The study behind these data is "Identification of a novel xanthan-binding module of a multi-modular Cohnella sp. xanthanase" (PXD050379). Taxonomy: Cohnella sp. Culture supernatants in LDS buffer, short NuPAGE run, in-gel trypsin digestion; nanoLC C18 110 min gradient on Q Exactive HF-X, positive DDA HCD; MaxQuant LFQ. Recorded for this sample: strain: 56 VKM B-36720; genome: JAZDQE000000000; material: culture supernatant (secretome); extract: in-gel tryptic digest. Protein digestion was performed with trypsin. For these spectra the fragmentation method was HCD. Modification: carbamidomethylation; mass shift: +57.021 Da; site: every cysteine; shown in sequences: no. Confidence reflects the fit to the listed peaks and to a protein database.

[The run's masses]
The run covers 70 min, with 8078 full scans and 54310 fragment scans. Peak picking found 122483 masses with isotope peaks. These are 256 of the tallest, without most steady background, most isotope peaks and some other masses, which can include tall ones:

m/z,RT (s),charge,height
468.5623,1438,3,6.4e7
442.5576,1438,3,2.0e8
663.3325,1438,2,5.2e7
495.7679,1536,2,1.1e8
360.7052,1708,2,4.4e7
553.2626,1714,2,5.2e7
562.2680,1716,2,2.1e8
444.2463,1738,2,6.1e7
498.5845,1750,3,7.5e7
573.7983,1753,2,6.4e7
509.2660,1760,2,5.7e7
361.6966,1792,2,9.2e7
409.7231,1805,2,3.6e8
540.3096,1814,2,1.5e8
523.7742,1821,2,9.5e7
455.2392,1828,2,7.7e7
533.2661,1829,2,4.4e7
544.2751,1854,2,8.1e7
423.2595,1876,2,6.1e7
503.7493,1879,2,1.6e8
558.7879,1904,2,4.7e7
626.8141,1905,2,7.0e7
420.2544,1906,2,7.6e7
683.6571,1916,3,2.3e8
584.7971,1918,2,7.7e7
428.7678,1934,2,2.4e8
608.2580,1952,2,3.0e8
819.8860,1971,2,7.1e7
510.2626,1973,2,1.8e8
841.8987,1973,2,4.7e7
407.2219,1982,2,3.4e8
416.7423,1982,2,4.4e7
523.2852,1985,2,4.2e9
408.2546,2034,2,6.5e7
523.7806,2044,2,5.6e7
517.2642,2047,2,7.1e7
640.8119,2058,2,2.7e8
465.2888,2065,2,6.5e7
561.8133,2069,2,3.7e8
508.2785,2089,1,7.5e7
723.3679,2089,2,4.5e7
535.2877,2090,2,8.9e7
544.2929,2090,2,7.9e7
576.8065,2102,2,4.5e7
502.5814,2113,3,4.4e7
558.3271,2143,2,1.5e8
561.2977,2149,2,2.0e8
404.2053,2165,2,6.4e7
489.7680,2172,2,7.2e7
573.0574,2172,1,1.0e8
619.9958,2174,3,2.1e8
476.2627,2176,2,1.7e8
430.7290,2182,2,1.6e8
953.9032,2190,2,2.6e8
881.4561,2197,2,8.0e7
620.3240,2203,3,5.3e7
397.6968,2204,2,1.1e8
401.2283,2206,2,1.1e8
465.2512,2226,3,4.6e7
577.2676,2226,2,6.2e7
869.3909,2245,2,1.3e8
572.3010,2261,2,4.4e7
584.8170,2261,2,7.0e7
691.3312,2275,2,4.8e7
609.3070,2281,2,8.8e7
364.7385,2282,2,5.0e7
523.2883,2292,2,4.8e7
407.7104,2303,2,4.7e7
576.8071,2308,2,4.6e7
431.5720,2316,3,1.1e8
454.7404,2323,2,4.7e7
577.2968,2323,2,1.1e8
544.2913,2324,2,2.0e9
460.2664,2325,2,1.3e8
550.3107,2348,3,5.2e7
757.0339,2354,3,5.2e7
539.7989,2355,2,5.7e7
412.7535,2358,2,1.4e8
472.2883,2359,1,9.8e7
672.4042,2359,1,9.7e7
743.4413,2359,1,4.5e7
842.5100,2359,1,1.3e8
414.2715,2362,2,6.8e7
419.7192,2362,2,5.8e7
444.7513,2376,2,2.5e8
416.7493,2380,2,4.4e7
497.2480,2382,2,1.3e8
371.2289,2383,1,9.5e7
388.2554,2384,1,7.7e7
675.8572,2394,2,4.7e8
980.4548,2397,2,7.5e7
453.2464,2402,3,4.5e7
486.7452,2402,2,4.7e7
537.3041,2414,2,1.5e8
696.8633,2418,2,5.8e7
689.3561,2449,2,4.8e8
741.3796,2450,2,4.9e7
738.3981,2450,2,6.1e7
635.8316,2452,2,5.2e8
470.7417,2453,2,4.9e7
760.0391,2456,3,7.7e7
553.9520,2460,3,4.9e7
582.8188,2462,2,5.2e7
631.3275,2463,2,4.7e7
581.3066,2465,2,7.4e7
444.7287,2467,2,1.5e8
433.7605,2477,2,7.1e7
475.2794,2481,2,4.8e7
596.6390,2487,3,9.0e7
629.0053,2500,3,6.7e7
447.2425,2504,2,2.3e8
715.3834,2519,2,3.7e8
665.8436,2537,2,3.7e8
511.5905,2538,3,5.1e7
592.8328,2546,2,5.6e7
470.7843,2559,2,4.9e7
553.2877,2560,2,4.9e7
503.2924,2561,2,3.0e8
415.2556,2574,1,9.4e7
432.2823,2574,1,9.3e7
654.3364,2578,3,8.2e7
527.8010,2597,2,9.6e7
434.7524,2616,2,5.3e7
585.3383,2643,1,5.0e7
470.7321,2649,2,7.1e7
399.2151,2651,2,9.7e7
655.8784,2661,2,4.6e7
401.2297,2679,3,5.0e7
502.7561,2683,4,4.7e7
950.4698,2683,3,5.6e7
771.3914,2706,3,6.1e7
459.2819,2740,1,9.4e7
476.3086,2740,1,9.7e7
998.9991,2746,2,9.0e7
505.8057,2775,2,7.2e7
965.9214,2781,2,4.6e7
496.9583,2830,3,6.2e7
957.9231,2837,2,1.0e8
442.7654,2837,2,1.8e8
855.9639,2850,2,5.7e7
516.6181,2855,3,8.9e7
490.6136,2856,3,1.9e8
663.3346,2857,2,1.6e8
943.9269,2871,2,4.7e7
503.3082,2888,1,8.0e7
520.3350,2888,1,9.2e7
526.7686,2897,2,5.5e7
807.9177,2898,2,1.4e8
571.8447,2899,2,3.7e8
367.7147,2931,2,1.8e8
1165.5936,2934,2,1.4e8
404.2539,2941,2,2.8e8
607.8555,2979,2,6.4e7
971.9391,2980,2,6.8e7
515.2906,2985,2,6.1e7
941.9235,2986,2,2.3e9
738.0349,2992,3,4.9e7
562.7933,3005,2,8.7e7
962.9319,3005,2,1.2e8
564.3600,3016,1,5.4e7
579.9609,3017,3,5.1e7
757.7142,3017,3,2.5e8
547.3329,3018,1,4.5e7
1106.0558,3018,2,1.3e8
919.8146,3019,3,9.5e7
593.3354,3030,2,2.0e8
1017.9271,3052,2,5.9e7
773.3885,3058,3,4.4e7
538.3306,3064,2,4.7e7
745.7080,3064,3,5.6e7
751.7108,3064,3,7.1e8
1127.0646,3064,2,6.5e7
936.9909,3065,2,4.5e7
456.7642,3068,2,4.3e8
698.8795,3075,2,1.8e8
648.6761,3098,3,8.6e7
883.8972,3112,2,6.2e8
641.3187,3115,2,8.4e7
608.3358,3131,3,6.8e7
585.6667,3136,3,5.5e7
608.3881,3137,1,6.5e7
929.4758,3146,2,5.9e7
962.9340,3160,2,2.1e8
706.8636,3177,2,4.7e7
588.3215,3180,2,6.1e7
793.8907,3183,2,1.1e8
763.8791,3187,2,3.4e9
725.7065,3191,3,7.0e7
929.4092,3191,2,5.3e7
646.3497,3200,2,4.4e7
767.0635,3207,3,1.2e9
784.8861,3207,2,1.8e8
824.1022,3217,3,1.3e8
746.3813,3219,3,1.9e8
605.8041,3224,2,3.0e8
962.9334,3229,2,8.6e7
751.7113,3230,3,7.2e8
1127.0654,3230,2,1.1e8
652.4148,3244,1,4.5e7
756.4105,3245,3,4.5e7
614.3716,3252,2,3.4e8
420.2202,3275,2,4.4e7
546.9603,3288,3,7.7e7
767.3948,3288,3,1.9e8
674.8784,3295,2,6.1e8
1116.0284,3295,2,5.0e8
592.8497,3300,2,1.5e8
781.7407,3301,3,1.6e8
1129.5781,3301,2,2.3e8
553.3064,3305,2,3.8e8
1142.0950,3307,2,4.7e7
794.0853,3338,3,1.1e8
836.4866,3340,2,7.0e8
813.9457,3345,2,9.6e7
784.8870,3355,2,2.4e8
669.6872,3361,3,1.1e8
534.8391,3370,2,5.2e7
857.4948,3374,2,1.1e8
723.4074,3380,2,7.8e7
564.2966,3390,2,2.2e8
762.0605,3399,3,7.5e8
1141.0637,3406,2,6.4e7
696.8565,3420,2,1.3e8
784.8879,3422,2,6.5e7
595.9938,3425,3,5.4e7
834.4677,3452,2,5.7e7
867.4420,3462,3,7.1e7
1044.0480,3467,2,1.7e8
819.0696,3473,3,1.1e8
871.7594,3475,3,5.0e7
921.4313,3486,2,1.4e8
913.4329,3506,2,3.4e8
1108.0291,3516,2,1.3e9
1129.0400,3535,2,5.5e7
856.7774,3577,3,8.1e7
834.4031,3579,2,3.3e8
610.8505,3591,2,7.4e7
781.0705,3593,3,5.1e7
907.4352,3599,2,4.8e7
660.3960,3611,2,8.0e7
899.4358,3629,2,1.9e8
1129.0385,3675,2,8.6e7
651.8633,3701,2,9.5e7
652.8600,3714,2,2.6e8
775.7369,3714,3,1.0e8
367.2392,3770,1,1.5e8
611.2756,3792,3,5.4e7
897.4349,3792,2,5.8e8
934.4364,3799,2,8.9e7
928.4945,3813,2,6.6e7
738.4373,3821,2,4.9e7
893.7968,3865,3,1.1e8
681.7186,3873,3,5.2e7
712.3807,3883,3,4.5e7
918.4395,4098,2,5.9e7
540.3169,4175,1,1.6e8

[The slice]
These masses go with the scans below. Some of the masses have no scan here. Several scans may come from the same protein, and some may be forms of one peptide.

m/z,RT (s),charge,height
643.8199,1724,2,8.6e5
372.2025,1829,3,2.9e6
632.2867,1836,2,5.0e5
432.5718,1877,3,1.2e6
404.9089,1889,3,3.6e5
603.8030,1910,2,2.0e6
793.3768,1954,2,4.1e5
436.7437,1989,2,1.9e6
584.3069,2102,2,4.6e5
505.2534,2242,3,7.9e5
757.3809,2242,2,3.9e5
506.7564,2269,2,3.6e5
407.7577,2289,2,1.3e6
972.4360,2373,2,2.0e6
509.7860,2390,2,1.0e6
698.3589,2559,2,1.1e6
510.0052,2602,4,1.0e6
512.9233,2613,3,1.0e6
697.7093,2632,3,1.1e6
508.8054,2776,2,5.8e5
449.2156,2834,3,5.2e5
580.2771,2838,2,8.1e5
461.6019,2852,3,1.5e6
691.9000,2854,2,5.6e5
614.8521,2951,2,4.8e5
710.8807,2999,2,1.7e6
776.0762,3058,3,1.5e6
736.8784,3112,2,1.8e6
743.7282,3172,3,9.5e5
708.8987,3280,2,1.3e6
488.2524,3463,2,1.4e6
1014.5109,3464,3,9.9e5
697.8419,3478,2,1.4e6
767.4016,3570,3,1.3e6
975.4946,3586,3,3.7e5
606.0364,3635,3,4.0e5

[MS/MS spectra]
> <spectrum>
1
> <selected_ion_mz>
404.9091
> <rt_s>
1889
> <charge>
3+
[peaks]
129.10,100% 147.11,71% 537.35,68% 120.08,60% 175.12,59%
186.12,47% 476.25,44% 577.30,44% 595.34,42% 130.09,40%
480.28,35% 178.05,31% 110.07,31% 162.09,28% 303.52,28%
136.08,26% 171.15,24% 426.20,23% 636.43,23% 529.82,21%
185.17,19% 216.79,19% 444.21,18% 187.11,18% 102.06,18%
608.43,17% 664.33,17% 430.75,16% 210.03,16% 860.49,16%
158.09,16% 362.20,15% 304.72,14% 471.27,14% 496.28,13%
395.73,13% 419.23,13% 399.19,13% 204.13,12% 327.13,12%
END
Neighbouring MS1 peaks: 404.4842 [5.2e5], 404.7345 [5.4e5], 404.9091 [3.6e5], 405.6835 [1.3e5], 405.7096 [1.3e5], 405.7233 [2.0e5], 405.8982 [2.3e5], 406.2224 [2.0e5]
Assigned peaks: 147.11 (y(1) +K); 204.13 (y(2) +G); 419.23 (y(4) +TN); 476.25 (y(5) +G); 577.30 (y(6) +T); 537.35 (b(5)); 129.10 (y(1)-H2O); 130.09 (y(1)-NH3); 186.12 (y(2)-H2O); 187.11 (y(2)-NH3); 175.12 (b(3)-H2O++)
Peptide: LRPIGVTGTNGK (99%)
Protein: UDP-N-acetylmuramoyl-L-alanyl-D-glutamate--2,6-diaminopimelate ligase (murE, A0ABT6TI97, Cohnella hashimotonis)

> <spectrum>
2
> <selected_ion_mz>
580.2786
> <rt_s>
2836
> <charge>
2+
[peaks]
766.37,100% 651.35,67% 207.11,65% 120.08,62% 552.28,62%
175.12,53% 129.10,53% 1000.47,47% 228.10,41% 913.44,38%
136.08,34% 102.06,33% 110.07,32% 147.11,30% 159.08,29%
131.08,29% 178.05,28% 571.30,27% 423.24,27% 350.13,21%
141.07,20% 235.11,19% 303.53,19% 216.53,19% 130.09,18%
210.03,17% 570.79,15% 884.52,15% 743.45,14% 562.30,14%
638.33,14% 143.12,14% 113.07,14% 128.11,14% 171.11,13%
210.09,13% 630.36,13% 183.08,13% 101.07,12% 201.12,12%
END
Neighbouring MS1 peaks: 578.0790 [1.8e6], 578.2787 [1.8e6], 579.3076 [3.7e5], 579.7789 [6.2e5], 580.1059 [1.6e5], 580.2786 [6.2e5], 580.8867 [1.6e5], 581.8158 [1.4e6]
Assigned peaks: 175.12 (y(1) +R); 423.24 (y(3) +TF); 552.28 (y(4) +E); 651.35 (y(5) +V); 766.37 (y(6) +D); 913.44 (y(7) +F); 1000.47 (y(8) +S); 159.08 (b(2) +GT); 141.07 (b(2)-H2O); 228.10 (b(3)-H2O); 131.08 (a(2)); 207.11 (int SF-CO); 235.11 (int SF); 350.13 (int SFD); 102.06 (immonium E); 120.08 (immonium F)
Peptide: GTSFDVETFR as its M+1 isotope (99%)
Protein: UDP-N-acetylmuramoyl-L-alanyl-D-glutamate--2,6-diaminopimelate ligase (murE, A0ABT6TI97, Cohnella hashimotonis)

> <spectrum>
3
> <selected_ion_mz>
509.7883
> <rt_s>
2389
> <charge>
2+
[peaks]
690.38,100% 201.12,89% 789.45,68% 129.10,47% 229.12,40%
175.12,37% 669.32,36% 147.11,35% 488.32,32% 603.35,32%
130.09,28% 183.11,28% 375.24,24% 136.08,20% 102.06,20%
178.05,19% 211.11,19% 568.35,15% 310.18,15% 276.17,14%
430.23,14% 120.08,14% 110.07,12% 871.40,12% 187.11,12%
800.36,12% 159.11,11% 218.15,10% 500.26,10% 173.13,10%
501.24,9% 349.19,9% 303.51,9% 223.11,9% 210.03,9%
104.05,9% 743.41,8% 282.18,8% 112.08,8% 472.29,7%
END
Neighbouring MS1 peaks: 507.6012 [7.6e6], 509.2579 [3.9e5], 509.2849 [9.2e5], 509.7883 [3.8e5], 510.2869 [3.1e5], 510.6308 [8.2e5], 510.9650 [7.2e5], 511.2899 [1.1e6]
Assigned peaks: -
Peptide: not identified

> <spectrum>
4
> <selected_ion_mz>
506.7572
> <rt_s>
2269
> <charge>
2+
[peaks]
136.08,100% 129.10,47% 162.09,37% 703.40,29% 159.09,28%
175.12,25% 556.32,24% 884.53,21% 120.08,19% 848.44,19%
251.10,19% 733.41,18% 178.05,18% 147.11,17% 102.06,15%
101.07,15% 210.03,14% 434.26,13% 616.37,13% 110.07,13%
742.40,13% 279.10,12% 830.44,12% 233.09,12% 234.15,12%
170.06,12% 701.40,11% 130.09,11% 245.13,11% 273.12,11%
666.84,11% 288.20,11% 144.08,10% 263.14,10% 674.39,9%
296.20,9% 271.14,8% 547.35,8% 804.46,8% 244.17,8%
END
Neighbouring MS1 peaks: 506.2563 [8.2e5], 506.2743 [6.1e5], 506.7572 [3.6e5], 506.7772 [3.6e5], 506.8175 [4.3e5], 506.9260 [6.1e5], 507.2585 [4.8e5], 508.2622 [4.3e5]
Assigned peaks: 147.11 (y(1) +K); 234.15 (y(2) +S); 434.26 (y(4) +SI); 547.35 (y(5) +I); 733.41 (y(7) +DA); 848.44 (y(8) +D); 279.10 (b(2) +YD); 129.10 (y(1)-H2O); 130.09 (y(1)-NH3); 830.44 (y(8)-H2O); 251.10 (a(2)); 136.08 (immonium Y)
Peptide: YDDAISISK as its M+1 isotope (99%)
Protein: RsfA family transcriptional regulator (KB449_16475, A0ABT6TIN5, Cohnella hashimotonis)

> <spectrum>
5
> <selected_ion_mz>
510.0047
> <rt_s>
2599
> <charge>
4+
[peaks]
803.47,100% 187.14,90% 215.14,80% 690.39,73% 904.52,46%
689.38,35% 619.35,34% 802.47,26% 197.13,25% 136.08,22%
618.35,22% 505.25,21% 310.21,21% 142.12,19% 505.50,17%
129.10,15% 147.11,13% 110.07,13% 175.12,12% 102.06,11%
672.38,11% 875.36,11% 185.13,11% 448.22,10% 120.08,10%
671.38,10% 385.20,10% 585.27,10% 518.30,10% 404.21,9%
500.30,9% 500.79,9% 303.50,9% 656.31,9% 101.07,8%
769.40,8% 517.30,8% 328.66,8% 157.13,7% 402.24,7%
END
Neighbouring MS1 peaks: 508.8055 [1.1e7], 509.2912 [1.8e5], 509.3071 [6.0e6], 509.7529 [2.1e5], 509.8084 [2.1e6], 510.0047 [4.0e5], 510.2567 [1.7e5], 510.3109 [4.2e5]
Assigned peaks: 175.12 (y(1) +R); 448.22 (y(4) +GES); 585.27 (y(5) +H); 656.31 (y(6) +A); 328.66 (y(6)++); 769.40 (y(7) +L); 385.20 (y(7)++); 505.25 (b(4)); 875.36 (b(7)-NH3); 101.07 (a(1)); 505.50 (prec-NH3++++); 102.06 (immonium E); 110.07 (immonium H); 136.08 (immonium Y)
Peptide: QGYREEEIYVLAHGESR as its M+1 isotope (90%)
Protein: General stress protein (KB449_21750, A0ABT6TL85, Cohnella hashimotonis)

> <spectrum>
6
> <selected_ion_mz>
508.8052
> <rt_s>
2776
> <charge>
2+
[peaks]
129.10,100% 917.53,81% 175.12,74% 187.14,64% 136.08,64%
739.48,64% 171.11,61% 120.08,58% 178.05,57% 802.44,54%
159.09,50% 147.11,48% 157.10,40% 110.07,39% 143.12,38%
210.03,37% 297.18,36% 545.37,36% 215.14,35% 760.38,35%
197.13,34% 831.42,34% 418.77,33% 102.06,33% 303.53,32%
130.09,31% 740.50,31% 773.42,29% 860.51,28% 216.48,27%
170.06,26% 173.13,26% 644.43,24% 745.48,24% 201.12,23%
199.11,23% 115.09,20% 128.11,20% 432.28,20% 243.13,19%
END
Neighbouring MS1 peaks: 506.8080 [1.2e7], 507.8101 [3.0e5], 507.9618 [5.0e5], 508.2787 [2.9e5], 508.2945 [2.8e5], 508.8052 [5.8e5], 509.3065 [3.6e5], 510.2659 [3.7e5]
Assigned peaks: 147.11 (y(1) +K); 432.28 (y(4) +ALT); 545.37 (y(5) +L); 644.43 (y(6) +V); 745.48 (y(7) +T); 860.51 (y(8) +D); 917.53 (y(9) +G); 157.10 (b(2) +VG); 130.09 (y(1)-NH3); 129.10 (a(2))
Peptide: VGDTVLALTK (99%)
Protein: Vitamin B12-dependent ribonucleotide reductase (KB449_09115, A0ABT6TE60, Cohnella hashimotonis)

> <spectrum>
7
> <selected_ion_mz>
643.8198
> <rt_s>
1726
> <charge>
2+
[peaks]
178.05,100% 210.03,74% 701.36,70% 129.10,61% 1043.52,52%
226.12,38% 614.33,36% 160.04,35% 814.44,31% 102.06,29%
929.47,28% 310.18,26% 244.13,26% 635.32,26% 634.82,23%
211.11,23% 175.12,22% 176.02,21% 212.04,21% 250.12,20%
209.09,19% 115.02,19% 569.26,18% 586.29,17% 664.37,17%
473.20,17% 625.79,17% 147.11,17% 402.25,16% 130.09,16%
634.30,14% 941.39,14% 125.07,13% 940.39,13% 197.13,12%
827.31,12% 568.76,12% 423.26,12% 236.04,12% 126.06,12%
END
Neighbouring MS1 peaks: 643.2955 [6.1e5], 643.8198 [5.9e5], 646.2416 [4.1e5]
Assigned peaks: 175.12 (y(1) +R); 402.25 (y(3) +QV); 614.33 (y(5) +PD); 701.36 (y(6) +S); 814.44 (y(7) +I); 929.47 (y(8) +D); 1043.52 (y(9) +N); 244.13 (b(2) +DK); 473.20 (b(4) +ND); 226.12 (b(2)-H2O); 569.26 (b(5)-NH3); 634.82 (prec-H2O++); 635.32 (prec-H2O++ 13C)
Peptide: DKNDISPDQVR (99%)
Protein: Septum site-determining protein MinD (minD, A0ABT6TFX7, Cohnella hashimotonis)

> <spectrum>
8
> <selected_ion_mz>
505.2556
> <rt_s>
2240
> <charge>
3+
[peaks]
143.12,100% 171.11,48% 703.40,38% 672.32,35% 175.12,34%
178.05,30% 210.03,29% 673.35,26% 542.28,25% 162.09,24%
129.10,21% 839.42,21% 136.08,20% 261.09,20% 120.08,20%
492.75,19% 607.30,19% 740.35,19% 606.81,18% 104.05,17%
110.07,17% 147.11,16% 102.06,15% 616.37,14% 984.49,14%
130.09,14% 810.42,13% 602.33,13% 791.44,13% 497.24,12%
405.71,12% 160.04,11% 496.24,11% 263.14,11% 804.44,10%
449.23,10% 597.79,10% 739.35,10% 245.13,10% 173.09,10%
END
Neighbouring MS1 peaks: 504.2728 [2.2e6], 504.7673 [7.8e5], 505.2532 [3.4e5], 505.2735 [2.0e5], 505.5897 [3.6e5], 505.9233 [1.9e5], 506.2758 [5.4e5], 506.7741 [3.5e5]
Assigned peaks: 175.12 (y(1) +R); 245.13 (y(4)++ +EQG); 602.33 (y(5) +L); 673.35 (y(6) +A); 810.42 (y(7) +H); 405.71 (y(7)++); 449.23 (y(8)++ +S); 984.49 (y(9) +S); 492.75 (y(9)++); 542.28 (y(10)++ +V); 606.81 (y(11)++ +E); 672.32 (y(12)++ +M); 171.11 (b(2) +AV); 597.79 (y(11)-H2O++); 143.12 (a(2)); 261.09 (int ME); 102.06 (immonium E); 104.05 (immonium M); 110.07 (immonium H); 607.30 (y(11)++ 13C)
Peptide: AVMEVSSHALEQGR (99%)
Protein: UDP-N-acetylmuramoyl-L-alanyl-D-glutamate--2,6-diaminopimelate ligase (murE, A0ABT6TI97, Cohnella hashimotonis)

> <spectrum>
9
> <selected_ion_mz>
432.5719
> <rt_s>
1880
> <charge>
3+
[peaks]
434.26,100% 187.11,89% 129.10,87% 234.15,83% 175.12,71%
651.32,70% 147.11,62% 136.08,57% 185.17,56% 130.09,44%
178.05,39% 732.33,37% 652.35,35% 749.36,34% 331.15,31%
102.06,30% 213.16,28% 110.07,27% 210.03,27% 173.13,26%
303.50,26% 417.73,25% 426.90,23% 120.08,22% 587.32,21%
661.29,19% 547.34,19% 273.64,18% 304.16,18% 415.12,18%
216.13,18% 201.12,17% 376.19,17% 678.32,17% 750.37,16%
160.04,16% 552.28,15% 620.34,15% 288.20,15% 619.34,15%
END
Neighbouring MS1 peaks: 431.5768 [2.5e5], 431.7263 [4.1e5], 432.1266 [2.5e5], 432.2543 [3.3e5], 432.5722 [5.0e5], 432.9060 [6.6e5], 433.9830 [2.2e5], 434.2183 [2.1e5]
Assigned peaks: 147.11 (y(1) +K); 234.15 (y(2) +S); 434.26 (y(4) +SI); 547.34 (y(5) +I); 678.32 (b(5)); 749.36 (b(6) +A); 129.10 (y(1)-H2O); 130.09 (y(1)-NH3); 216.13 (y(2)-H2O); 273.64 (b(4)-NH3++); 661.29 (b(5)-NH3); 331.15 (b(5)-NH3++); 732.33 (b(6)-NH3); 426.90 (prec-NH3+++); 136.08 (immonium Y)
Peptide: KRYDDAISISK (99%)
Protein: RsfA family transcriptional regulator (KB449_16475, A0ABT6TIN5, Cohnella hashimotonis)

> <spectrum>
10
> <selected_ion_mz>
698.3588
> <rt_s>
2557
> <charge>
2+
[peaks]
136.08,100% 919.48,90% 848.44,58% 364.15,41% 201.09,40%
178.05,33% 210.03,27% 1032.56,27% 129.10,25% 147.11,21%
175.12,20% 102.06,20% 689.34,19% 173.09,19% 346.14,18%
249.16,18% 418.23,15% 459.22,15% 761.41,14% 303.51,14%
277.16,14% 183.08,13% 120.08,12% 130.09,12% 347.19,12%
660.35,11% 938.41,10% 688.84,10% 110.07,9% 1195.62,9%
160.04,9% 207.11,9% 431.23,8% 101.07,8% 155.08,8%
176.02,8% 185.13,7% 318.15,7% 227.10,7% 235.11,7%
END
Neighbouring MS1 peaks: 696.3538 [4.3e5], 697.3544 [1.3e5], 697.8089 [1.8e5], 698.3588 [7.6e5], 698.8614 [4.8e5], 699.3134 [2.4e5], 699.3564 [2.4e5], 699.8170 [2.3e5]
Assigned peaks: 147.11 (y(1) +K); 347.19 (y(3) +AE); 418.23 (y(4) +A); 660.35 (y(6) +EI); 761.41 (y(7) +T); 848.44 (y(8) +S); 919.48 (y(9) +A); 1032.56 (y(10) +L); 1195.62 (y(11) +Y); 201.09 (b(2) +EA); 364.15 (b(3) +Y); 129.10 (y(1)-H2O); 130.09 (y(1)-NH3); 183.08 (b(2)-H2O); 346.14 (b(3)-H2O); 459.22 (b(4)-H2O); 102.06 (a(1)); 173.09 (a(2)); 185.13 (int LA); 207.11 (int AY-CO); 235.11 (int AY); 249.16 (int YL-CO); 277.16 (int YL); 136.08 (immonium Y)
Peptide: EAYLASTEIAAEK (99%)
Protein: Vitamin B12-dependent ribonucleotide reductase (KB449_09115, A0ABT6TE60, Cohnella hashimotonis)

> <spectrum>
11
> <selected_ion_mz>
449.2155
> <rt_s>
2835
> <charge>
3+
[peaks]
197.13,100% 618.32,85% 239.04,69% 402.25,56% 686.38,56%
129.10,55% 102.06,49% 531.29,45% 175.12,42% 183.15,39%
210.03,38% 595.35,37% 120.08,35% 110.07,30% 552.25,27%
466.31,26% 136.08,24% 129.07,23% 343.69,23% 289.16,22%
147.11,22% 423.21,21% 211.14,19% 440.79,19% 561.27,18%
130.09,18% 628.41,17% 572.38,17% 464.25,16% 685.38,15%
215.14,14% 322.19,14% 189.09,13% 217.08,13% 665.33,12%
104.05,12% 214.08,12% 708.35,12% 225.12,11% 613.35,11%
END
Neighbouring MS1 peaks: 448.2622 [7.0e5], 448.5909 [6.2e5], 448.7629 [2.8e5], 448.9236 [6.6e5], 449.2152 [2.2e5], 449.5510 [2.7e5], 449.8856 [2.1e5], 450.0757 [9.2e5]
Assigned peaks: -
Peptide: no peptide assigned

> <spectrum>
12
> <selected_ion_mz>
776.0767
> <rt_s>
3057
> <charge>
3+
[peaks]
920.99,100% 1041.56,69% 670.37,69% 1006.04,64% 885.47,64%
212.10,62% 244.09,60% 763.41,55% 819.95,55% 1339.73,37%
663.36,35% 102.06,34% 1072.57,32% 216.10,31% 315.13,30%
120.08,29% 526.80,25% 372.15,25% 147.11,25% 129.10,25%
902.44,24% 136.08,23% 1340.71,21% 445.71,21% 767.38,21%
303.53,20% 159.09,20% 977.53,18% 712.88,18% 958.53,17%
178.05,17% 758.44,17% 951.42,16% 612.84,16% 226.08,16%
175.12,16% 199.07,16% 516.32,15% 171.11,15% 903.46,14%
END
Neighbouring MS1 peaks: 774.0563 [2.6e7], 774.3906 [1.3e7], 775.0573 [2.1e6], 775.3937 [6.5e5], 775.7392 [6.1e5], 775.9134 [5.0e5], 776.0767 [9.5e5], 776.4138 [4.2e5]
Assigned peaks: 175.12 (y(1) +R); 526.80 (y(9)++); 663.36 (y(12)++ +TGD); 712.88 (y(13)++ +V); 763.41 (y(14)++ +T); 819.95 (y(15)++ +L); 885.47 (y(16)++ +M); 920.99 (y(17)++ +A); 977.53 (y(18)++ +L); 1006.04 (y(19)++ +G); 1041.56 (y(20)++ +A); 244.09 (b(2) +NE); 315.13 (b(3) +A); 372.15 (b(4) +G); 226.08 (b(2)-H2O); 216.10 (a(2)); 171.11 (int GL); 102.06 (immonium E)
Peptide: NEAGLAMLTVTGDNVQVRPSPR as its M+1 isotope (99%)
Protein: SpoIID/LytB domain-containing protein (KB449_07910, A0ABT6TDH8, Cohnella hashimotonis)

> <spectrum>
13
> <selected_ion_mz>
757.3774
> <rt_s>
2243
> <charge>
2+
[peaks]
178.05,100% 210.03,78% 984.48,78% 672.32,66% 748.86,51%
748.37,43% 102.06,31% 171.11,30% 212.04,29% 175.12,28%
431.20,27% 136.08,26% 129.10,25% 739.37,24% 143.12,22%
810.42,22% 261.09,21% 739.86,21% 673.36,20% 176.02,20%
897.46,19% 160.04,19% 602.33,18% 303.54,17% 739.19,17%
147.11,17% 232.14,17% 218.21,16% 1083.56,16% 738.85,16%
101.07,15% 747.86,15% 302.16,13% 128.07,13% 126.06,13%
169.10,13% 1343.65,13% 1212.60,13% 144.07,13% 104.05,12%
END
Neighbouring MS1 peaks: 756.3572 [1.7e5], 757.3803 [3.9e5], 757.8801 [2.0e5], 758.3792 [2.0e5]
Same neutral mass as scan 8, in a different charge state and at about the same time. Recurring here: scan 8's b(2), y(1), y(5), y(7), y(9) and y(12)++.
Assigned peaks: 175.12 (y(1) +R); 232.14 (y(2) +G); 602.33 (y(5) +LEQ); 810.42 (y(7) +HA); 897.46 (y(8) +S); 984.48 (y(9) +S); 1083.56 (y(10) +V); 1212.60 (y(11) +E); 1343.65 (y(12) +M); 672.32 (y(12)++); 171.11 (b(2) +AV); 302.16 (b(3) +M); 431.20 (b(4) +E); 143.12 (a(2)); 748.37 (prec-H2O++); 748.86 (prec-NH3++); 261.09 (int ME); 101.07 (immonium Q); 102.06 (immonium E); 104.05 (immonium M)
Peptide: AVMEVSSHALEQGR (99%)
Protein: UDP-N-acetylmuramoyl-L-alanyl-D-glutamate--2,6-diaminopimelate ligase (murE, A0ABT6TI97, Cohnella hashimotonis)

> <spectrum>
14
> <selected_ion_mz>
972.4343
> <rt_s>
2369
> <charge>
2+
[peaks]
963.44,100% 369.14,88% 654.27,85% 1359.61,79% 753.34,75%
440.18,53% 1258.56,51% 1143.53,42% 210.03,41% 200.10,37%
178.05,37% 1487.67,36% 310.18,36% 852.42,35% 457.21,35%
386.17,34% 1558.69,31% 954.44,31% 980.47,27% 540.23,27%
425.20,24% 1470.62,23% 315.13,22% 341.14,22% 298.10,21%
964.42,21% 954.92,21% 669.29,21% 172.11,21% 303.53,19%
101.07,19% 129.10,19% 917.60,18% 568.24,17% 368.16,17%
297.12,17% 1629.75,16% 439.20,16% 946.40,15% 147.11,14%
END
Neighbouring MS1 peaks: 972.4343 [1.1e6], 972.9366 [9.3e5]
Assigned peaks: 147.11 (y(1) +K); 310.18 (y(2) +Y); 425.20 (y(3) +D); 540.23 (y(4) +D); 654.27 (y(5) +N); 753.34 (y(6) +V); 852.42 (y(7) +V); 980.47 (y(8) +Q); 1143.53 (y(9) +Y); 1258.56 (y(10) +D); 1359.61 (y(11) +T); 1487.67 (y(12) +Q); 1558.69 (y(13) +A); 1629.75 (y(14) +A); 200.10 (b(2) +QA); 315.13 (b(3) +D); 386.17 (b(4) +A); 457.21 (b(5) +A); 964.42 (b(9)); 129.10 (y(1)-H2O); 1470.62 (y(12)-NH3); 297.12 (b(3)-H2O); 298.10 (b(3)-NH3); 368.16 (b(4)-H2O); 369.14 (b(4)-NH3); 439.20 (b(5)-H2O); 440.18 (b(5)-NH3); 568.24 (b(6)-NH3); 669.29 (b(7)-NH3); 946.40 (b(9)-H2O); 101.07 (a(1)); 172.11 (a(2)); 963.44 (prec-H2O++)
Peptide: QADAAQTDYQVVNDDYK (99%)
Protein: RsfA family transcriptional regulator (KB449_16475, A0ABT6TIN5, Cohnella hashimotonis)

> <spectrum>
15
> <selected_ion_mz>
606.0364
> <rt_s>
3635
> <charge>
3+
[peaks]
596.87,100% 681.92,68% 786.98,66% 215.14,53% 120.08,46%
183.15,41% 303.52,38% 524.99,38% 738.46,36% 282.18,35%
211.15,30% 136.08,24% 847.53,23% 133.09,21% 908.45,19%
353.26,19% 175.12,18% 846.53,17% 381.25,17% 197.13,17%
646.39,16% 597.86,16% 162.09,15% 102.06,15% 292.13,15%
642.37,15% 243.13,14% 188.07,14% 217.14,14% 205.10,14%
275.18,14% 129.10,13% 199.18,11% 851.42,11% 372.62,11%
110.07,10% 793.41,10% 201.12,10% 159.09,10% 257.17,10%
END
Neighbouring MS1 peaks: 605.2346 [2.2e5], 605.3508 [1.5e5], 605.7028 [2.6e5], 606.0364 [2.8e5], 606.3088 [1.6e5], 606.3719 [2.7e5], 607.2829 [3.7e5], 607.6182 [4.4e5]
Assigned peaks: 175.12 (y(1) +R); 642.37 (y(5)); 646.39 (y(11)++); 681.92 (y(12)++ +A); 738.46 (y(13)++ +L); 786.98 (y(14)++ +P); 524.99 (y(14)+++); 243.13 (b(2) +EL); 102.06 (a(1)); 215.14 (a(2)); 282.18 (int PLA)
Peptide: ELPLALPQLVVPDVRR as its M+1 isotope (90%)
Protein: UDP-N-acetylmuramoyl-L-alanyl-D-glutamate--2,6-diaminopimelate ligase (murE, A0ABT6TI97, Cohnella hashimotonis)

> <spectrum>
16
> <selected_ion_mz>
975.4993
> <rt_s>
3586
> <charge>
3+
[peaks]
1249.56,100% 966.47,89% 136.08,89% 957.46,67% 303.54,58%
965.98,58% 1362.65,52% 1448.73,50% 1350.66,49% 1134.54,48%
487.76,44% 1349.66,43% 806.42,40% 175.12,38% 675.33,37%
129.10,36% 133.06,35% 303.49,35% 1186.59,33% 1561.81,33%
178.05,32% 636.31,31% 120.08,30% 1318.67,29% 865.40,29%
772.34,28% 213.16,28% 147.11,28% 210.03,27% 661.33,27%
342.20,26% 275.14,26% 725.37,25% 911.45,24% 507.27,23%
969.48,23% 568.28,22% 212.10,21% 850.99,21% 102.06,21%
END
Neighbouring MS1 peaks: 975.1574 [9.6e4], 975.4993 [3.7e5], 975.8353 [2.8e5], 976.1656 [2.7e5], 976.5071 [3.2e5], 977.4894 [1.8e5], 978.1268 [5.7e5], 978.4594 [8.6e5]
Assigned peaks: 175.12 (y(1) +R); 507.27 (y(4) +QGF); 636.31 (y(5) +E); 806.42 (y(7) +GI); 487.76 (y(9)++ +PA); 1134.54 (y(10) +C); 1249.56 (y(11) +D); 1362.65 (y(12) +I); 213.16 (b(2) +IV); 342.20 (b(3) +E); 1186.59 (b(10)); 1349.66 (b(11) +Y); 675.33 (b(11)++); 1448.73 (b(12) +V); 1561.81 (b(13) +I); 957.46 (y(9)-NH3); 966.47 (b(16)-H2O++); 969.48 (prec-NH3+++); 102.06 (immonium E); 120.08 (immonium F); 136.08 (immonium Y); 1350.66 (b(11) 13C)
Peptide: IVEELKPDFDYVIIDCPAGIEQGFR as its M+1 isotope (99%)
Protein: Septum site-determining protein MinD (minD, A0ABT6TFX7, Cohnella hashimotonis)

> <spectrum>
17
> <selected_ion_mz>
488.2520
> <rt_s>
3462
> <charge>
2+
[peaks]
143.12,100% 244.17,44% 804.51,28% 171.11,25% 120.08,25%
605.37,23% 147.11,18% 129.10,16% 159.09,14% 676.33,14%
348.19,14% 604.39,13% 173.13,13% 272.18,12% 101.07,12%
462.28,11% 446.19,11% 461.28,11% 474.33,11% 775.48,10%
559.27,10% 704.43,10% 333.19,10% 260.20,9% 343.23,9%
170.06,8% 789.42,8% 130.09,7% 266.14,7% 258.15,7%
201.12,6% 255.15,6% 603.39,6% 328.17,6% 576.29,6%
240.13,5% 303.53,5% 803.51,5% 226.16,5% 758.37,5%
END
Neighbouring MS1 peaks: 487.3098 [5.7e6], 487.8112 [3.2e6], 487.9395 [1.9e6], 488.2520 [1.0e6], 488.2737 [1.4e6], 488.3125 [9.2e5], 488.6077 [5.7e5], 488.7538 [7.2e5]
Assigned peaks: 147.11 (y(1) +K); 333.19 (y(2) +W); 676.33 (y(5) +LDD); 789.42 (y(6) +L); 129.10 (y(1)-H2O); 130.09 (y(1)-NH3); 272.18 (a(2)); 159.09 (immonium W)
Peptide: WLLDDWK (90%)
Protein: Vitamin B12-dependent ribonucleotide reductase (KB449_09115, A0ABT6TE60, Cohnella hashimotonis)

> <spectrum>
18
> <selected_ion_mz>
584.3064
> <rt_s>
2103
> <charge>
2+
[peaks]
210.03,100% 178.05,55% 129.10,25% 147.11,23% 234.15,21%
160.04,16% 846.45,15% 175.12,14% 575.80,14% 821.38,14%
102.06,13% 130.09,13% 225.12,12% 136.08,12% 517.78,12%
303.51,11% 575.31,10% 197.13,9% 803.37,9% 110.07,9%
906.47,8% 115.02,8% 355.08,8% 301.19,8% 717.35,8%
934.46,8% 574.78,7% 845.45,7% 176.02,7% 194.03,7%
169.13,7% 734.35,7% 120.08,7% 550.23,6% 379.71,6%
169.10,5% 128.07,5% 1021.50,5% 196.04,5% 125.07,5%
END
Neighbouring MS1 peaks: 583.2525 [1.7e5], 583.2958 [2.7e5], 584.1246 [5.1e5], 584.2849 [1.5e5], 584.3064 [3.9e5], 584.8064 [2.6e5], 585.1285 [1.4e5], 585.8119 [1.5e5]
Compared with scan 9, this peptide measures about 128.10 Da lighter. Recurring here: that scan's y(1) and y(2). Moved by the same mass: that scan's b(5) to 550.23 (b(4) here).
Assigned peaks: 147.11 (y(1) +K); 234.15 (y(2) +S); 550.23 (b(4)); 734.35 (b(6) +AI); 821.38 (b(7) +S); 934.46 (b(8) +I); 1021.50 (b(9) +S); 129.10 (y(1)-H2O); 130.09 (y(1)-NH3); 803.37 (b(7)-H2O); 906.47 (a(8)); 136.08 (immonium Y)
Peptide: RYDDAISISK (99%)
Protein: RsfA family transcriptional regulator (KB449_16475, A0ABT6TIN5, Cohnella hashimotonis)

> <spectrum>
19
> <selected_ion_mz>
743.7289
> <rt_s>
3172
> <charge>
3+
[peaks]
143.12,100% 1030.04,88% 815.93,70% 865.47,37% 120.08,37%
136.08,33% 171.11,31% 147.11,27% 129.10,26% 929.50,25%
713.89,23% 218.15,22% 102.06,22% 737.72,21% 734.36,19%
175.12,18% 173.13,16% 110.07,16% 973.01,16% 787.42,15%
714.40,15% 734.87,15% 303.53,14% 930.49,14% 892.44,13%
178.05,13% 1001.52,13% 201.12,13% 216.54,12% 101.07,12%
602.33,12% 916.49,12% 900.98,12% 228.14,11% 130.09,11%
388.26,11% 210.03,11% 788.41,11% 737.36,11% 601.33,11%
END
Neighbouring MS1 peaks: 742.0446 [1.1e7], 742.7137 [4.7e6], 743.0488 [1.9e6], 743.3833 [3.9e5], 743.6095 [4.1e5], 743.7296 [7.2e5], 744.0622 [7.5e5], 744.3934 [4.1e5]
Assigned peaks: 147.11 (y(1) +K); 218.15 (y(2) +A); 388.26 (y(4) +AV); 713.89 (y(14)++); 787.42 (y(15)++ +F); 815.93 (y(16)++ +G); 865.47 (y(17)++ +V); 900.98 (y(18)++ +A); 929.50 (y(19)++ +G); 973.01 (y(20)++ +S); 1001.52 (y(21)++ +G); 1030.04 (y(22)++ +G); 171.11 (b(2) +GI); 228.14 (b(3) +G); 129.10 (y(1)-H2O); 130.09 (y(1)-NH3); 201.12 (y(2)-NH3); 143.12 (a(2)); 737.72 (prec-H2O+++); 102.06 (immonium E); 120.08 (immonium F)
Peptide: GIGGSGAVGFGPNRVESIADAVAK (99%)
Protein: Vitamin B12-dependent ribonucleotide reductase (KB449_09115, A0ABT6TE60, Cohnella hashimotonis)

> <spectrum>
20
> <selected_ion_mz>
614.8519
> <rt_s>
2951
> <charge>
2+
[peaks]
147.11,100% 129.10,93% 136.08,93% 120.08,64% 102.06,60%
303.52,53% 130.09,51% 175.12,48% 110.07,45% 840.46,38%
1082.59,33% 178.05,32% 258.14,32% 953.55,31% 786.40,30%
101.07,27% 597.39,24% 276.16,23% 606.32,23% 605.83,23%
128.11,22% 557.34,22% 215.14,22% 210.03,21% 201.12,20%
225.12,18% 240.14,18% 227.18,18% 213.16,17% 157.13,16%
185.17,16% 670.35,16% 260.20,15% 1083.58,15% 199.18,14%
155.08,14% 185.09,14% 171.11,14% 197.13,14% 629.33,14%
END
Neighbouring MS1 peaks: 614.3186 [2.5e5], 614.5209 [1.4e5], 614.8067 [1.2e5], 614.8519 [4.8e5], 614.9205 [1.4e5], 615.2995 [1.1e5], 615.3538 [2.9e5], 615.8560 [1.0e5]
Assigned peaks: 147.11 (y(1) +K); 276.16 (y(2) +E); 557.34 (y(10)++); 670.35 (b(6)); 840.46 (b(8) +GL); 953.55 (b(9) +L); 1082.59 (b(10) +E); 129.10 (y(1)-H2O); 130.09 (y(1)-NH3); 258.14 (y(2)-H2O); 102.06 (immonium E)
Peptide: DADRVIGLLEK (99%)
Protein: Septum site-determining protein MinD (minD, A0ABT6TFX7, Cohnella hashimotonis)

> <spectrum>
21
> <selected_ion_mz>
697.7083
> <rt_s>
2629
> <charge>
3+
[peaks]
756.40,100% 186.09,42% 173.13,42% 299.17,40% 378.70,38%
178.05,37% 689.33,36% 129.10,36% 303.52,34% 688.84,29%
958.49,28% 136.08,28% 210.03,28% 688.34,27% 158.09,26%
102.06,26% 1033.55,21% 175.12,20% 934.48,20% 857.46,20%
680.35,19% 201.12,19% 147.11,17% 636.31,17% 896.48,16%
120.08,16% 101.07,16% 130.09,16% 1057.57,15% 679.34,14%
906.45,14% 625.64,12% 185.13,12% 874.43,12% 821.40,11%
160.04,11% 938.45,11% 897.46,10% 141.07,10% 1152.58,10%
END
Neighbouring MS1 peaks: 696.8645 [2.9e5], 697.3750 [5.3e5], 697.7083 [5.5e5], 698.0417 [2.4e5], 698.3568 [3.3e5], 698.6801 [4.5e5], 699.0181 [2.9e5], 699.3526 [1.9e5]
Assigned peaks: 175.12 (y(1) +R); 756.40 (y(7)); 378.70 (y(7)++); 857.46 (y(8) +T); 958.49 (y(9) +T); 1057.57 (y(10) +V); 896.48 (y(18)++); 186.09 (b(2) +NA); 299.17 (b(3) +I); 821.40 (b(9)); 934.48 (b(10) +I); 1033.55 (b(11) +V); 158.09 (a(2)); 173.13 (int VT-CO); 185.13 (int AI); 201.12 (int VT); 102.06 (immonium E)
Peptide: NAIAGADHAIVVTTPENAAVR as its M+1 isotope (90%)
Protein: Septum site-determining protein MinD (minD, A0ABT6TFX7, Cohnella hashimotonis)

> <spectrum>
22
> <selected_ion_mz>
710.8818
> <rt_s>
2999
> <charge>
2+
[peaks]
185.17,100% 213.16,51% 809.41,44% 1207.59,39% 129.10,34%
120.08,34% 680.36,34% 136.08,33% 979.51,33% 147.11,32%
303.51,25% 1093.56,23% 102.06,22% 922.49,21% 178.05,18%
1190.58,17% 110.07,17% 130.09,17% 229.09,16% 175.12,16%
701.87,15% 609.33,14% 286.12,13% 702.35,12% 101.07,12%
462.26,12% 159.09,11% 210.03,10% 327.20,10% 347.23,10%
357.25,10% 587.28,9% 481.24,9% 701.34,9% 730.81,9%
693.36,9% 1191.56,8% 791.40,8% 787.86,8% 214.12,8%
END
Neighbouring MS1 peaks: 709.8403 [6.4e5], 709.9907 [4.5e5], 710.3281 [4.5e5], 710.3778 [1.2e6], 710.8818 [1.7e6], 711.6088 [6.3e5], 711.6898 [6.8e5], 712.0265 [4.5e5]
Assigned peaks: 147.11 (y(1) +K); 347.23 (y(3) +TV); 462.26 (y(4) +D); 609.33 (y(5) +F); 680.36 (y(6) +A); 809.41 (y(7) +E); 922.49 (y(8) +L); 979.51 (y(9) +G); 1093.56 (y(10) +N); 1207.59 (y(11) +N); 213.16 (b(2) +LV); 327.20 (b(3) +N); 129.10 (y(1)-H2O); 130.09 (y(1)-NH3); 791.40 (y(7)-H2O); 1190.58 (y(11)-NH3); 481.24 (b(5)-NH3); 185.17 (a(2)); 701.87 (prec-NH3++); 214.12 (int VN); 229.09 (int NN); 286.12 (int NNG); 102.06 (immonium E); 120.08 (immonium F)
Peptide: LVNNGLEAFDTVK as its M+1 isotope (99%)
Protein: General stress protein (KB449_21750, A0ABT6TL85, Cohnella hashimotonis)

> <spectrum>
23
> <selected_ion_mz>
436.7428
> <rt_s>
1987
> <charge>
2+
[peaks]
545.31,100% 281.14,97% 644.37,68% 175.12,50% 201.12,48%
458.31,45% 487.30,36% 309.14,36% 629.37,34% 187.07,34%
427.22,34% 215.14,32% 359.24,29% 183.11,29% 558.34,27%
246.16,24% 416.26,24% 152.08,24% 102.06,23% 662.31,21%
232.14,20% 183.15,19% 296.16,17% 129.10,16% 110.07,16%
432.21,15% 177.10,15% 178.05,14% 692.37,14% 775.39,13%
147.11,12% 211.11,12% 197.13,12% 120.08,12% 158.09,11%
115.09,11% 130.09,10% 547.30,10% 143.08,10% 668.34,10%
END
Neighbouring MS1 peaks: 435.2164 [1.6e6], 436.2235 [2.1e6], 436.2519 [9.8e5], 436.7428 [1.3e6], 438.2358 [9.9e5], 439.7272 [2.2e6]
Assigned peaks: 175.12 (y(1) +R); 246.16 (y(2) +A); 359.24 (y(3) +I); 458.31 (y(4) +V); 644.37 (y(6) +GE); 158.09 (y(1)-NH3); 211.11 (b(2)-H2O); 102.06 (a(1)); 201.12 (a(2))
Peptide: EVGEVIAR (85%)
Protein: Vitamin B12-dependent ribonucleotide reductase (KB449_09115, A0ABT6TE60, Cohnella hashimotonis)

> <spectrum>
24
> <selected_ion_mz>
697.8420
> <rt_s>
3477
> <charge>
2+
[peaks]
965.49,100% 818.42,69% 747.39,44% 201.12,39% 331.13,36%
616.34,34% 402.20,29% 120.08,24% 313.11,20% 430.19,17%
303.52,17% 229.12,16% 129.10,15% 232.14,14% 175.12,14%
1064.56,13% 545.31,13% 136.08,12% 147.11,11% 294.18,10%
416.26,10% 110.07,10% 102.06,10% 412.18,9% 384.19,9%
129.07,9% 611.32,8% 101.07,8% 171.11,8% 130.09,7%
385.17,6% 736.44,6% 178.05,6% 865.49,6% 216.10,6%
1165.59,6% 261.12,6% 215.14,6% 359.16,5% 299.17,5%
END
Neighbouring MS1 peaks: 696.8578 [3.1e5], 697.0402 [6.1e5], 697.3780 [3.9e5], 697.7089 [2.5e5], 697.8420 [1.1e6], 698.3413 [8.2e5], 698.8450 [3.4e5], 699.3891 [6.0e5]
Assigned peaks: 175.12 (y(1) +R); 232.14 (y(2) +G); 416.26 (y(4) +AL); 545.31 (y(5) +E); 616.34 (y(6) +A); 747.39 (y(7) +M); 818.42 (y(8) +A); 965.49 (y(9) +F); 1064.56 (y(10) +V); 129.07 (b(2) +AG); 216.10 (b(3) +S); 331.13 (b(4) +D); 430.19 (b(5) +V); 313.11 (b(4)-H2O); 412.18 (b(5)-H2O); 101.07 (a(2)); 402.20 (a(5)); 171.11 (int LG); 359.16 (int GSDV); 102.06 (immonium E); 120.08 (immonium F)
Peptide: AGSDVFAMAEALGR (99%)
Protein: Vitamin B12-dependent ribonucleotide reductase (KB449_09115, A0ABT6TE60, Cohnella hashimotonis)

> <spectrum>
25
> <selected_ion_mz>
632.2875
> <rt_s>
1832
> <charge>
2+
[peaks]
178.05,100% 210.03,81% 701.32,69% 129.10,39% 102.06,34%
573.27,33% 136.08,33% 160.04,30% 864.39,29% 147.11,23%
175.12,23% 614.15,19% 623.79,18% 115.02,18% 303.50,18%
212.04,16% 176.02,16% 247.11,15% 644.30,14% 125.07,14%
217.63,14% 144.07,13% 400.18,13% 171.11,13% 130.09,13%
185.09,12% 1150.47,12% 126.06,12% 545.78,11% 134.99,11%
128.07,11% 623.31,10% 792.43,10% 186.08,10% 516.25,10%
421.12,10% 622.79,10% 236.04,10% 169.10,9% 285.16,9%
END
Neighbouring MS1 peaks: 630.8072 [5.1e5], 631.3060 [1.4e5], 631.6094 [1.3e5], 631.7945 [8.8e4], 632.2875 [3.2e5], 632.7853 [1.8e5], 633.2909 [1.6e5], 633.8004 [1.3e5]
Assigned peaks: -
Peptide: none found

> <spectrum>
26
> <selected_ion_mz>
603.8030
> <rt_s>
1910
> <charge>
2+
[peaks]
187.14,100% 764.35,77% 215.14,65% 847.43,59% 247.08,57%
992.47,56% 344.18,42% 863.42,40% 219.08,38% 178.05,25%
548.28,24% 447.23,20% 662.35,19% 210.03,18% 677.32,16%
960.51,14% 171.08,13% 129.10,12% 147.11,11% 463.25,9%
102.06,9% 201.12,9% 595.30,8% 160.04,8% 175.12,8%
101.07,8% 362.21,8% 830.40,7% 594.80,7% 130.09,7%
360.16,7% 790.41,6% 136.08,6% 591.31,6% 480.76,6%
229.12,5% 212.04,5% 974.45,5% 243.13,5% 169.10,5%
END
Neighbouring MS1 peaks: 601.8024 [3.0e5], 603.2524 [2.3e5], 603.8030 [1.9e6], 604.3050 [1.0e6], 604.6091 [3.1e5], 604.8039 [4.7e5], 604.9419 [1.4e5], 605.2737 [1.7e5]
Assigned peaks: 175.12 (y(1) +R); 447.23 (y(5)); 548.28 (y(6) +T); 677.32 (y(7) +E); 764.35 (y(8) +S); 863.42 (y(9) +V); 992.47 (y(10) +E); 215.14 (b(2) +TL); 344.18 (b(3) +E); 974.45 (y(10)-H2O); 187.14 (a(2)); 594.80 (prec-H2O++); 201.12 (int EV-CO); 229.12 (int EV); 243.13 (int LE); 102.06 (immonium E); 595.30 (prec-H2O++ 13C)
Peptide: TLEVSETGASGR (99%)
Protein: SpoIID/LytB domain-containing protein (KB449_07910, A0ABT6TDH8, Cohnella hashimotonis)

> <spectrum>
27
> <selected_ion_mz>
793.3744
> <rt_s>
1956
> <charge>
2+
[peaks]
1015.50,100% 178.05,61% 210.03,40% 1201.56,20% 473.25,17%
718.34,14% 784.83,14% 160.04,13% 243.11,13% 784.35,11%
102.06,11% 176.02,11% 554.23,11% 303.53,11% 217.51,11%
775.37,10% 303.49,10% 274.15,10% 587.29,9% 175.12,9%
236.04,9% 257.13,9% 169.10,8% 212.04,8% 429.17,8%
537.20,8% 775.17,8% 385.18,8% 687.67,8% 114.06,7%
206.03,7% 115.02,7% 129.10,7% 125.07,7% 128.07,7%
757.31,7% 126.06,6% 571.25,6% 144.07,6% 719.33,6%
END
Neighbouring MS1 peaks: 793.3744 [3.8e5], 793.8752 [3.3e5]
Assigned peaks: 175.12 (y(1) +R); 473.25 (y(4) +PNS); 587.29 (y(5) +N); 718.34 (y(6) +M); 1015.50 (y(9) +PTV); 1201.56 (y(11) +GE); 257.13 (b(3) +AAN); 385.18 (b(4) +Q); 571.25 (b(6) +GE); 125.07 (b(2)-H2O); 554.23 (b(6)-NH3); 784.35 (prec-H2O++); 429.17 (int NQGE); 102.06 (immonium E)
Peptide: AANQGEPTVMNPNSR (99%)
Protein: Septum site-determining protein MinD (minD, A0ABT6TFX7, Cohnella hashimotonis)

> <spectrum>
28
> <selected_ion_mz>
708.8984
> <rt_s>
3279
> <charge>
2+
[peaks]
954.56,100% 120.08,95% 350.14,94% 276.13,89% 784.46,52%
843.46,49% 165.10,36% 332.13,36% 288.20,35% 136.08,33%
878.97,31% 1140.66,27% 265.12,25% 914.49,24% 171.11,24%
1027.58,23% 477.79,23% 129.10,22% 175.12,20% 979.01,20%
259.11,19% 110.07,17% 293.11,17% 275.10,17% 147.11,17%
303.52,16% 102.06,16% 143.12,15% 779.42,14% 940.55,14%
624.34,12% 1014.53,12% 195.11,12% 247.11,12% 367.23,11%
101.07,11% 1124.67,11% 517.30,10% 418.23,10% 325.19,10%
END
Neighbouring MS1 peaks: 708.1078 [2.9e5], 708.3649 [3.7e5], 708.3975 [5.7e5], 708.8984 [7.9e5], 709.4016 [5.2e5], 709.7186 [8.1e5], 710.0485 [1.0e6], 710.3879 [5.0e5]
Assigned peaks: -
Peptide: not identified

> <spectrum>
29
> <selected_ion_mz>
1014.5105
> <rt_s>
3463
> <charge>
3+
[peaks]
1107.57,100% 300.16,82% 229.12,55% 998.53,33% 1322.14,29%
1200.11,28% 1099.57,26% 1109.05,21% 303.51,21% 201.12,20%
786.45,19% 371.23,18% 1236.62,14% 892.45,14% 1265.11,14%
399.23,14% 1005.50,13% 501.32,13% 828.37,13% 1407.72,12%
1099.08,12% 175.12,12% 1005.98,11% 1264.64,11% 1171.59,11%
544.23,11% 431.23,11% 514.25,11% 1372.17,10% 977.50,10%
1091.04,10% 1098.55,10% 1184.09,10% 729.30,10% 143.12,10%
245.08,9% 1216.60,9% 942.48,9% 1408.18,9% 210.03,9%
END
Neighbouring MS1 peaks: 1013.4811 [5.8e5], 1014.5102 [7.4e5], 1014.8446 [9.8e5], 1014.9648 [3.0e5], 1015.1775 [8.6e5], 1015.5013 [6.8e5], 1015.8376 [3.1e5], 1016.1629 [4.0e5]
Assigned peaks: 175.12 (y(1) +R); 501.32 (y(4) +NVL); 786.45 (y(7) +GLD); 998.53 (y(9) +PD); 1099.57 (y(10) +T); 1236.62 (y(11) +H); 892.45 (y(16)++); 977.50 (y(18)++ +AV); 1107.57 (y(20)++ +PY); 1171.59 (y(21)++ +Q); 1200.11 (y(22)++ +G); 1264.64 (y(23)++ +E); 1322.14 (y(24)++ +D); 229.12 (b(2) +VE); 300.16 (b(3) +A); 399.23 (b(4) +V); 514.25 (b(5) +D); 828.37 (b(8) +EGQ); 1098.55 (y(20)-H2O++); 201.12 (a(2)); 371.23 (a(4)); 245.08 (int DE); 431.23 (int PYAV)
Peptide: VEAVDEGQPYAVVVDYAHTPDGLDNVLR (99%)
Protein: UDP-N-acetylmuramoyl-L-alanyl-D-glutamate--2,6-diaminopimelate ligase (murE, A0ABT6TI97, Cohnella hashimotonis)

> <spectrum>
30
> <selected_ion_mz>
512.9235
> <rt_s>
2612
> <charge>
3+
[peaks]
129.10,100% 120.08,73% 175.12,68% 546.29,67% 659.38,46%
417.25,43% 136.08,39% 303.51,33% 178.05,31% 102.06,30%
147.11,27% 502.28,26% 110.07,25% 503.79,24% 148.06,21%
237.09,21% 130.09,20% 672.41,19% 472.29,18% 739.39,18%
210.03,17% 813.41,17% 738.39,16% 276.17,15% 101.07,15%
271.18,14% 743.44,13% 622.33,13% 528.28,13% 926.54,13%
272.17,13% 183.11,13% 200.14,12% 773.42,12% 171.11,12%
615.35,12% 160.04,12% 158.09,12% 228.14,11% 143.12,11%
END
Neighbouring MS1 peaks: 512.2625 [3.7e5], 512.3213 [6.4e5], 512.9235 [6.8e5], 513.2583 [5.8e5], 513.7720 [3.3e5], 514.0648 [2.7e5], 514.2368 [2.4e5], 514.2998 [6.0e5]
Assigned peaks: 148.06 (y(1) +E); 417.25 (y(3) +RI); 546.29 (y(4) +E); 659.38 (y(5) +L); 773.42 (y(6) +N); 276.17 (b(2) +FK); 528.28 (y(4)-H2O); 813.41 (y(7)-NH3); 102.06 (immonium E); 120.08 (immonium F)
Peptide: FKMDANGNLERIE (98%)
Protein: RsfA family transcriptional regulator (KB449_16475, A0ABT6TIN5, Cohnella hashimotonis)

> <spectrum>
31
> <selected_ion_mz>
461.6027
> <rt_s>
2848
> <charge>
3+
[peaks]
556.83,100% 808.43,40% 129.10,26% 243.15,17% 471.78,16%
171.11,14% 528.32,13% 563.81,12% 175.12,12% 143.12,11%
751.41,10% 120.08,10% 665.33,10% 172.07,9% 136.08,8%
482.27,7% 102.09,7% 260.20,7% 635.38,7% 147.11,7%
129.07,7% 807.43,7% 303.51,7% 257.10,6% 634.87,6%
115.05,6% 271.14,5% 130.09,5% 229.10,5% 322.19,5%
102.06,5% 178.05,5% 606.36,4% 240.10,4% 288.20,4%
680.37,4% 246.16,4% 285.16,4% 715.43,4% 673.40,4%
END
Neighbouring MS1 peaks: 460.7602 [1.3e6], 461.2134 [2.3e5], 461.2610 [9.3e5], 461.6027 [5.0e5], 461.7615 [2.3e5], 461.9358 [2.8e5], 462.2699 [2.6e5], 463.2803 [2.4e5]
Assigned peaks: 175.12 (y(1) +R); 715.43 (y(6)); 471.78 (y(8)++ +NL); 528.32 (y(9)++ +I); 556.83 (y(10)++ +G); 606.36 (y(11)++ +V); 634.87 (y(12)++ +G); 115.05 (b(2) +GG); 172.07 (b(3) +G); 271.14 (b(4) +V); 243.15 (a(4)); 285.16 (int GIN); 635.38 (y(12)++ 13C)
Peptide: GGGVGINLSSLRPR (99%)
Protein: Vitamin B12-dependent ribonucleotide reductase (KB449_09115, A0ABT6TE60, Cohnella hashimotonis)

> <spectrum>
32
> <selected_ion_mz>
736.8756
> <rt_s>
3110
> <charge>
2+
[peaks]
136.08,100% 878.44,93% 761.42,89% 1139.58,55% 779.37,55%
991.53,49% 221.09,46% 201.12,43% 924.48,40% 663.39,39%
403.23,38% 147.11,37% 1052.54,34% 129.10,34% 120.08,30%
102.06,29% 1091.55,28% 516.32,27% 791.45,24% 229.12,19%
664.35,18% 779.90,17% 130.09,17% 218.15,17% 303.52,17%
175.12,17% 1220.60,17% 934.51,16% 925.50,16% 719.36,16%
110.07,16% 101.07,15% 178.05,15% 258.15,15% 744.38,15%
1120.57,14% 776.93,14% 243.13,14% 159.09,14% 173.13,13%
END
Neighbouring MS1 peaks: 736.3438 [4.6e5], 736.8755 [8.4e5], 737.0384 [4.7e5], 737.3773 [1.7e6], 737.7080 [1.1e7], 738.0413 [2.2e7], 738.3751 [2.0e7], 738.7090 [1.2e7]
Assigned peaks: 147.11 (y(1) +K); 761.42 (y(7)); 924.48 (y(8) +Y); 1052.54 (y(10) +GA); 1139.58 (y(11) +S); 221.09 (b(2) +YG); 129.10 (y(1)-H2O); 130.09 (y(1)-NH3); 258.15 (int GLS); 102.06 (immonium E); 120.08 (immonium F); 136.08 (immonium Y)
Peptide: YGLSGAYPAAEFVK (90%)
Protein: DsbA family oxidoreductase (KB449_35070, A0ABT6TTP0, Cohnella hashimotonis)

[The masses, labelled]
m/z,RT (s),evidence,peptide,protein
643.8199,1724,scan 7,DKNDISPDQVR,minD
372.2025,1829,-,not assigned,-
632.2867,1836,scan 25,not assigned,-
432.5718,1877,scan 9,KRYDDAISISK,RsfA family transcriptional regulator (A0ABT6TIN5)
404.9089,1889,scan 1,LRPIGVTGTNGK,murE
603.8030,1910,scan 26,TLEVSETGASGR,SpoIID/LytB domain-containing protein (A0ABT6TDH8)
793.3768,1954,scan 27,AANQGEPTVMNPNSR,minD
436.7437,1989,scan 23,EVGEVIAR,Vitamin B12-dependent ribonucleotide reductase (A0ABT6TE60)
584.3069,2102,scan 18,RYDDAISISK,RsfA family transcriptional regulator (A0ABT6TIN5)
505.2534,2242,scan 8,AVMEVSSHALEQGR,murE
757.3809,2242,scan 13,AVMEVSSHALEQGR,murE
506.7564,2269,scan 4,YDDAISISK as its M+1 isotope,RsfA family transcriptional regulator (A0ABT6TIN5)
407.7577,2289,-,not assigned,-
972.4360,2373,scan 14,QADAAQTDYQVVNDDYK,RsfA family transcriptional regulator (A0ABT6TIN5)
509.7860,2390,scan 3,not assigned,-
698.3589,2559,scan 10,EAYLASTEIAAEK,Vitamin B12-dependent ribonucleotide reductase (A0ABT6TE60)
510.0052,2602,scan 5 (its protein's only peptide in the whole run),QGYREEEIYVLAHGESR as its M+1 isotope,General stress protein (A0ABT6TL85) (rests on one peptide)
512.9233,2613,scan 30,FKMDANGNLERIE,RsfA family transcriptional regulator (A0ABT6TIN5)
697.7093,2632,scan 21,NAIAGADHAIVVTTPENAAVR as its M+1 isotope,minD
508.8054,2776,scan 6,VGDTVLALTK,Vitamin B12-dependent ribonucleotide reductase (A0ABT6TE60)
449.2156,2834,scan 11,not assigned,-
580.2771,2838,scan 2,GTSFDVETFR as its M+1 isotope,murE
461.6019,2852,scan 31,GGGVGINLSSLRPR,Vitamin B12-dependent ribonucleotide reductase (A0ABT6TE60)
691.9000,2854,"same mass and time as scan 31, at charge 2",GGGVGINLSSLRPR,Vitamin B12-dependent ribonucleotide reductase (A0ABT6TE60)
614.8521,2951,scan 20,DADRVIGLLEK,minD
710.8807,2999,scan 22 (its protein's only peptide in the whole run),LVNNGLEAFDTVK as its M+1 isotope,General stress protein (A0ABT6TL85) (rests on one peptide)
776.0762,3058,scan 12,NEAGLAMLTVTGDNVQVRPSPR as its M+1 isotope,SpoIID/LytB domain-containing protein (A0ABT6TDH8)
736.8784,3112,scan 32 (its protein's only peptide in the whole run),YGLSGAYPAAEFVK,DsbA family oxidoreductase (A0ABT6TTP0) (rests on one peptide)
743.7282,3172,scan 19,GIGGSGAVGFGPNRVESIADAVAK,Vitamin B12-dependent ribonucleotide reductase (A0ABT6TE60)
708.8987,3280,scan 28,not assigned,-
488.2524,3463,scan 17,WLLDDWK,Vitamin B12-dependent ribonucleotide reductase (A0ABT6TE60)
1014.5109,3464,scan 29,VEAVDEGQPYAVVVDYAHTPDGLDNVLR,murE
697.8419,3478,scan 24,AGSDVFAMAEALGR,Vitamin B12-dependent ribonucleotide reductase (A0ABT6TE60)
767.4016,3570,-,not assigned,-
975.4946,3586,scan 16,IVEELKPDFDYVIIDCPAGIEQGFR as its M+1 isotope,minD
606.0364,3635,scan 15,ELPLALPQLVVPDVRR as its M+1 isotope,murE

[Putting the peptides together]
- Scans 1, 2, 8, 13, 15 and 29: 5 peptides of UDP-N-acetylmuramoyl-L-alanyl-D-glutamate--2,6-diaminopimelate ligase (murE, A0ABT6TI97, Cohnella hashimotonis). These scans cover residues 69-84, 101-112, 172-185, 280-289 and 338-365 of its 495 residues.
- Scans 4, 9, 14, 18 and 30: 5 peptides of RsfA family transcriptional regulator (KB449_16475, A0ABT6TIN5, Cohnella hashimotonis). These scans cover residues 59-69, 162-178 and 204-216 of its 216 residues.
- Scans 5 and 22: 2 peptides of General stress protein (KB449_21750, A0ABT6TL85, Cohnella hashimotonis). These scans cover residues 8-20 and 25-41 of its 108 residues.
- Scans 6, 10, 17, 19, 23, 24 and 31: 7 peptides of Vitamin B12-dependent ribonucleotide reductase (KB449_09115, A0ABT6TE60, Cohnella hashimotonis). These scans cover residues 42-51, 60-67, 126-132, 181-194, 466-478, 749-762 and 786-809 of its 890 residues.
- Scans 7, 16, 20, 21 and 27: 5 peptides of Septum site-determining protein MinD (minD, A0ABT6TFX7, Cohnella hashimotonis). These scans cover residues 93-103, 105-161 and 211-225 of its 264 residues.
- Scans 12 and 26: 2 peptides of SpoIID/LytB domain-containing protein (KB449_07910, A0ABT6TDH8, Cohnella hashimotonis). These scans cover residues 468-489 and 550-561 of its 702 residues.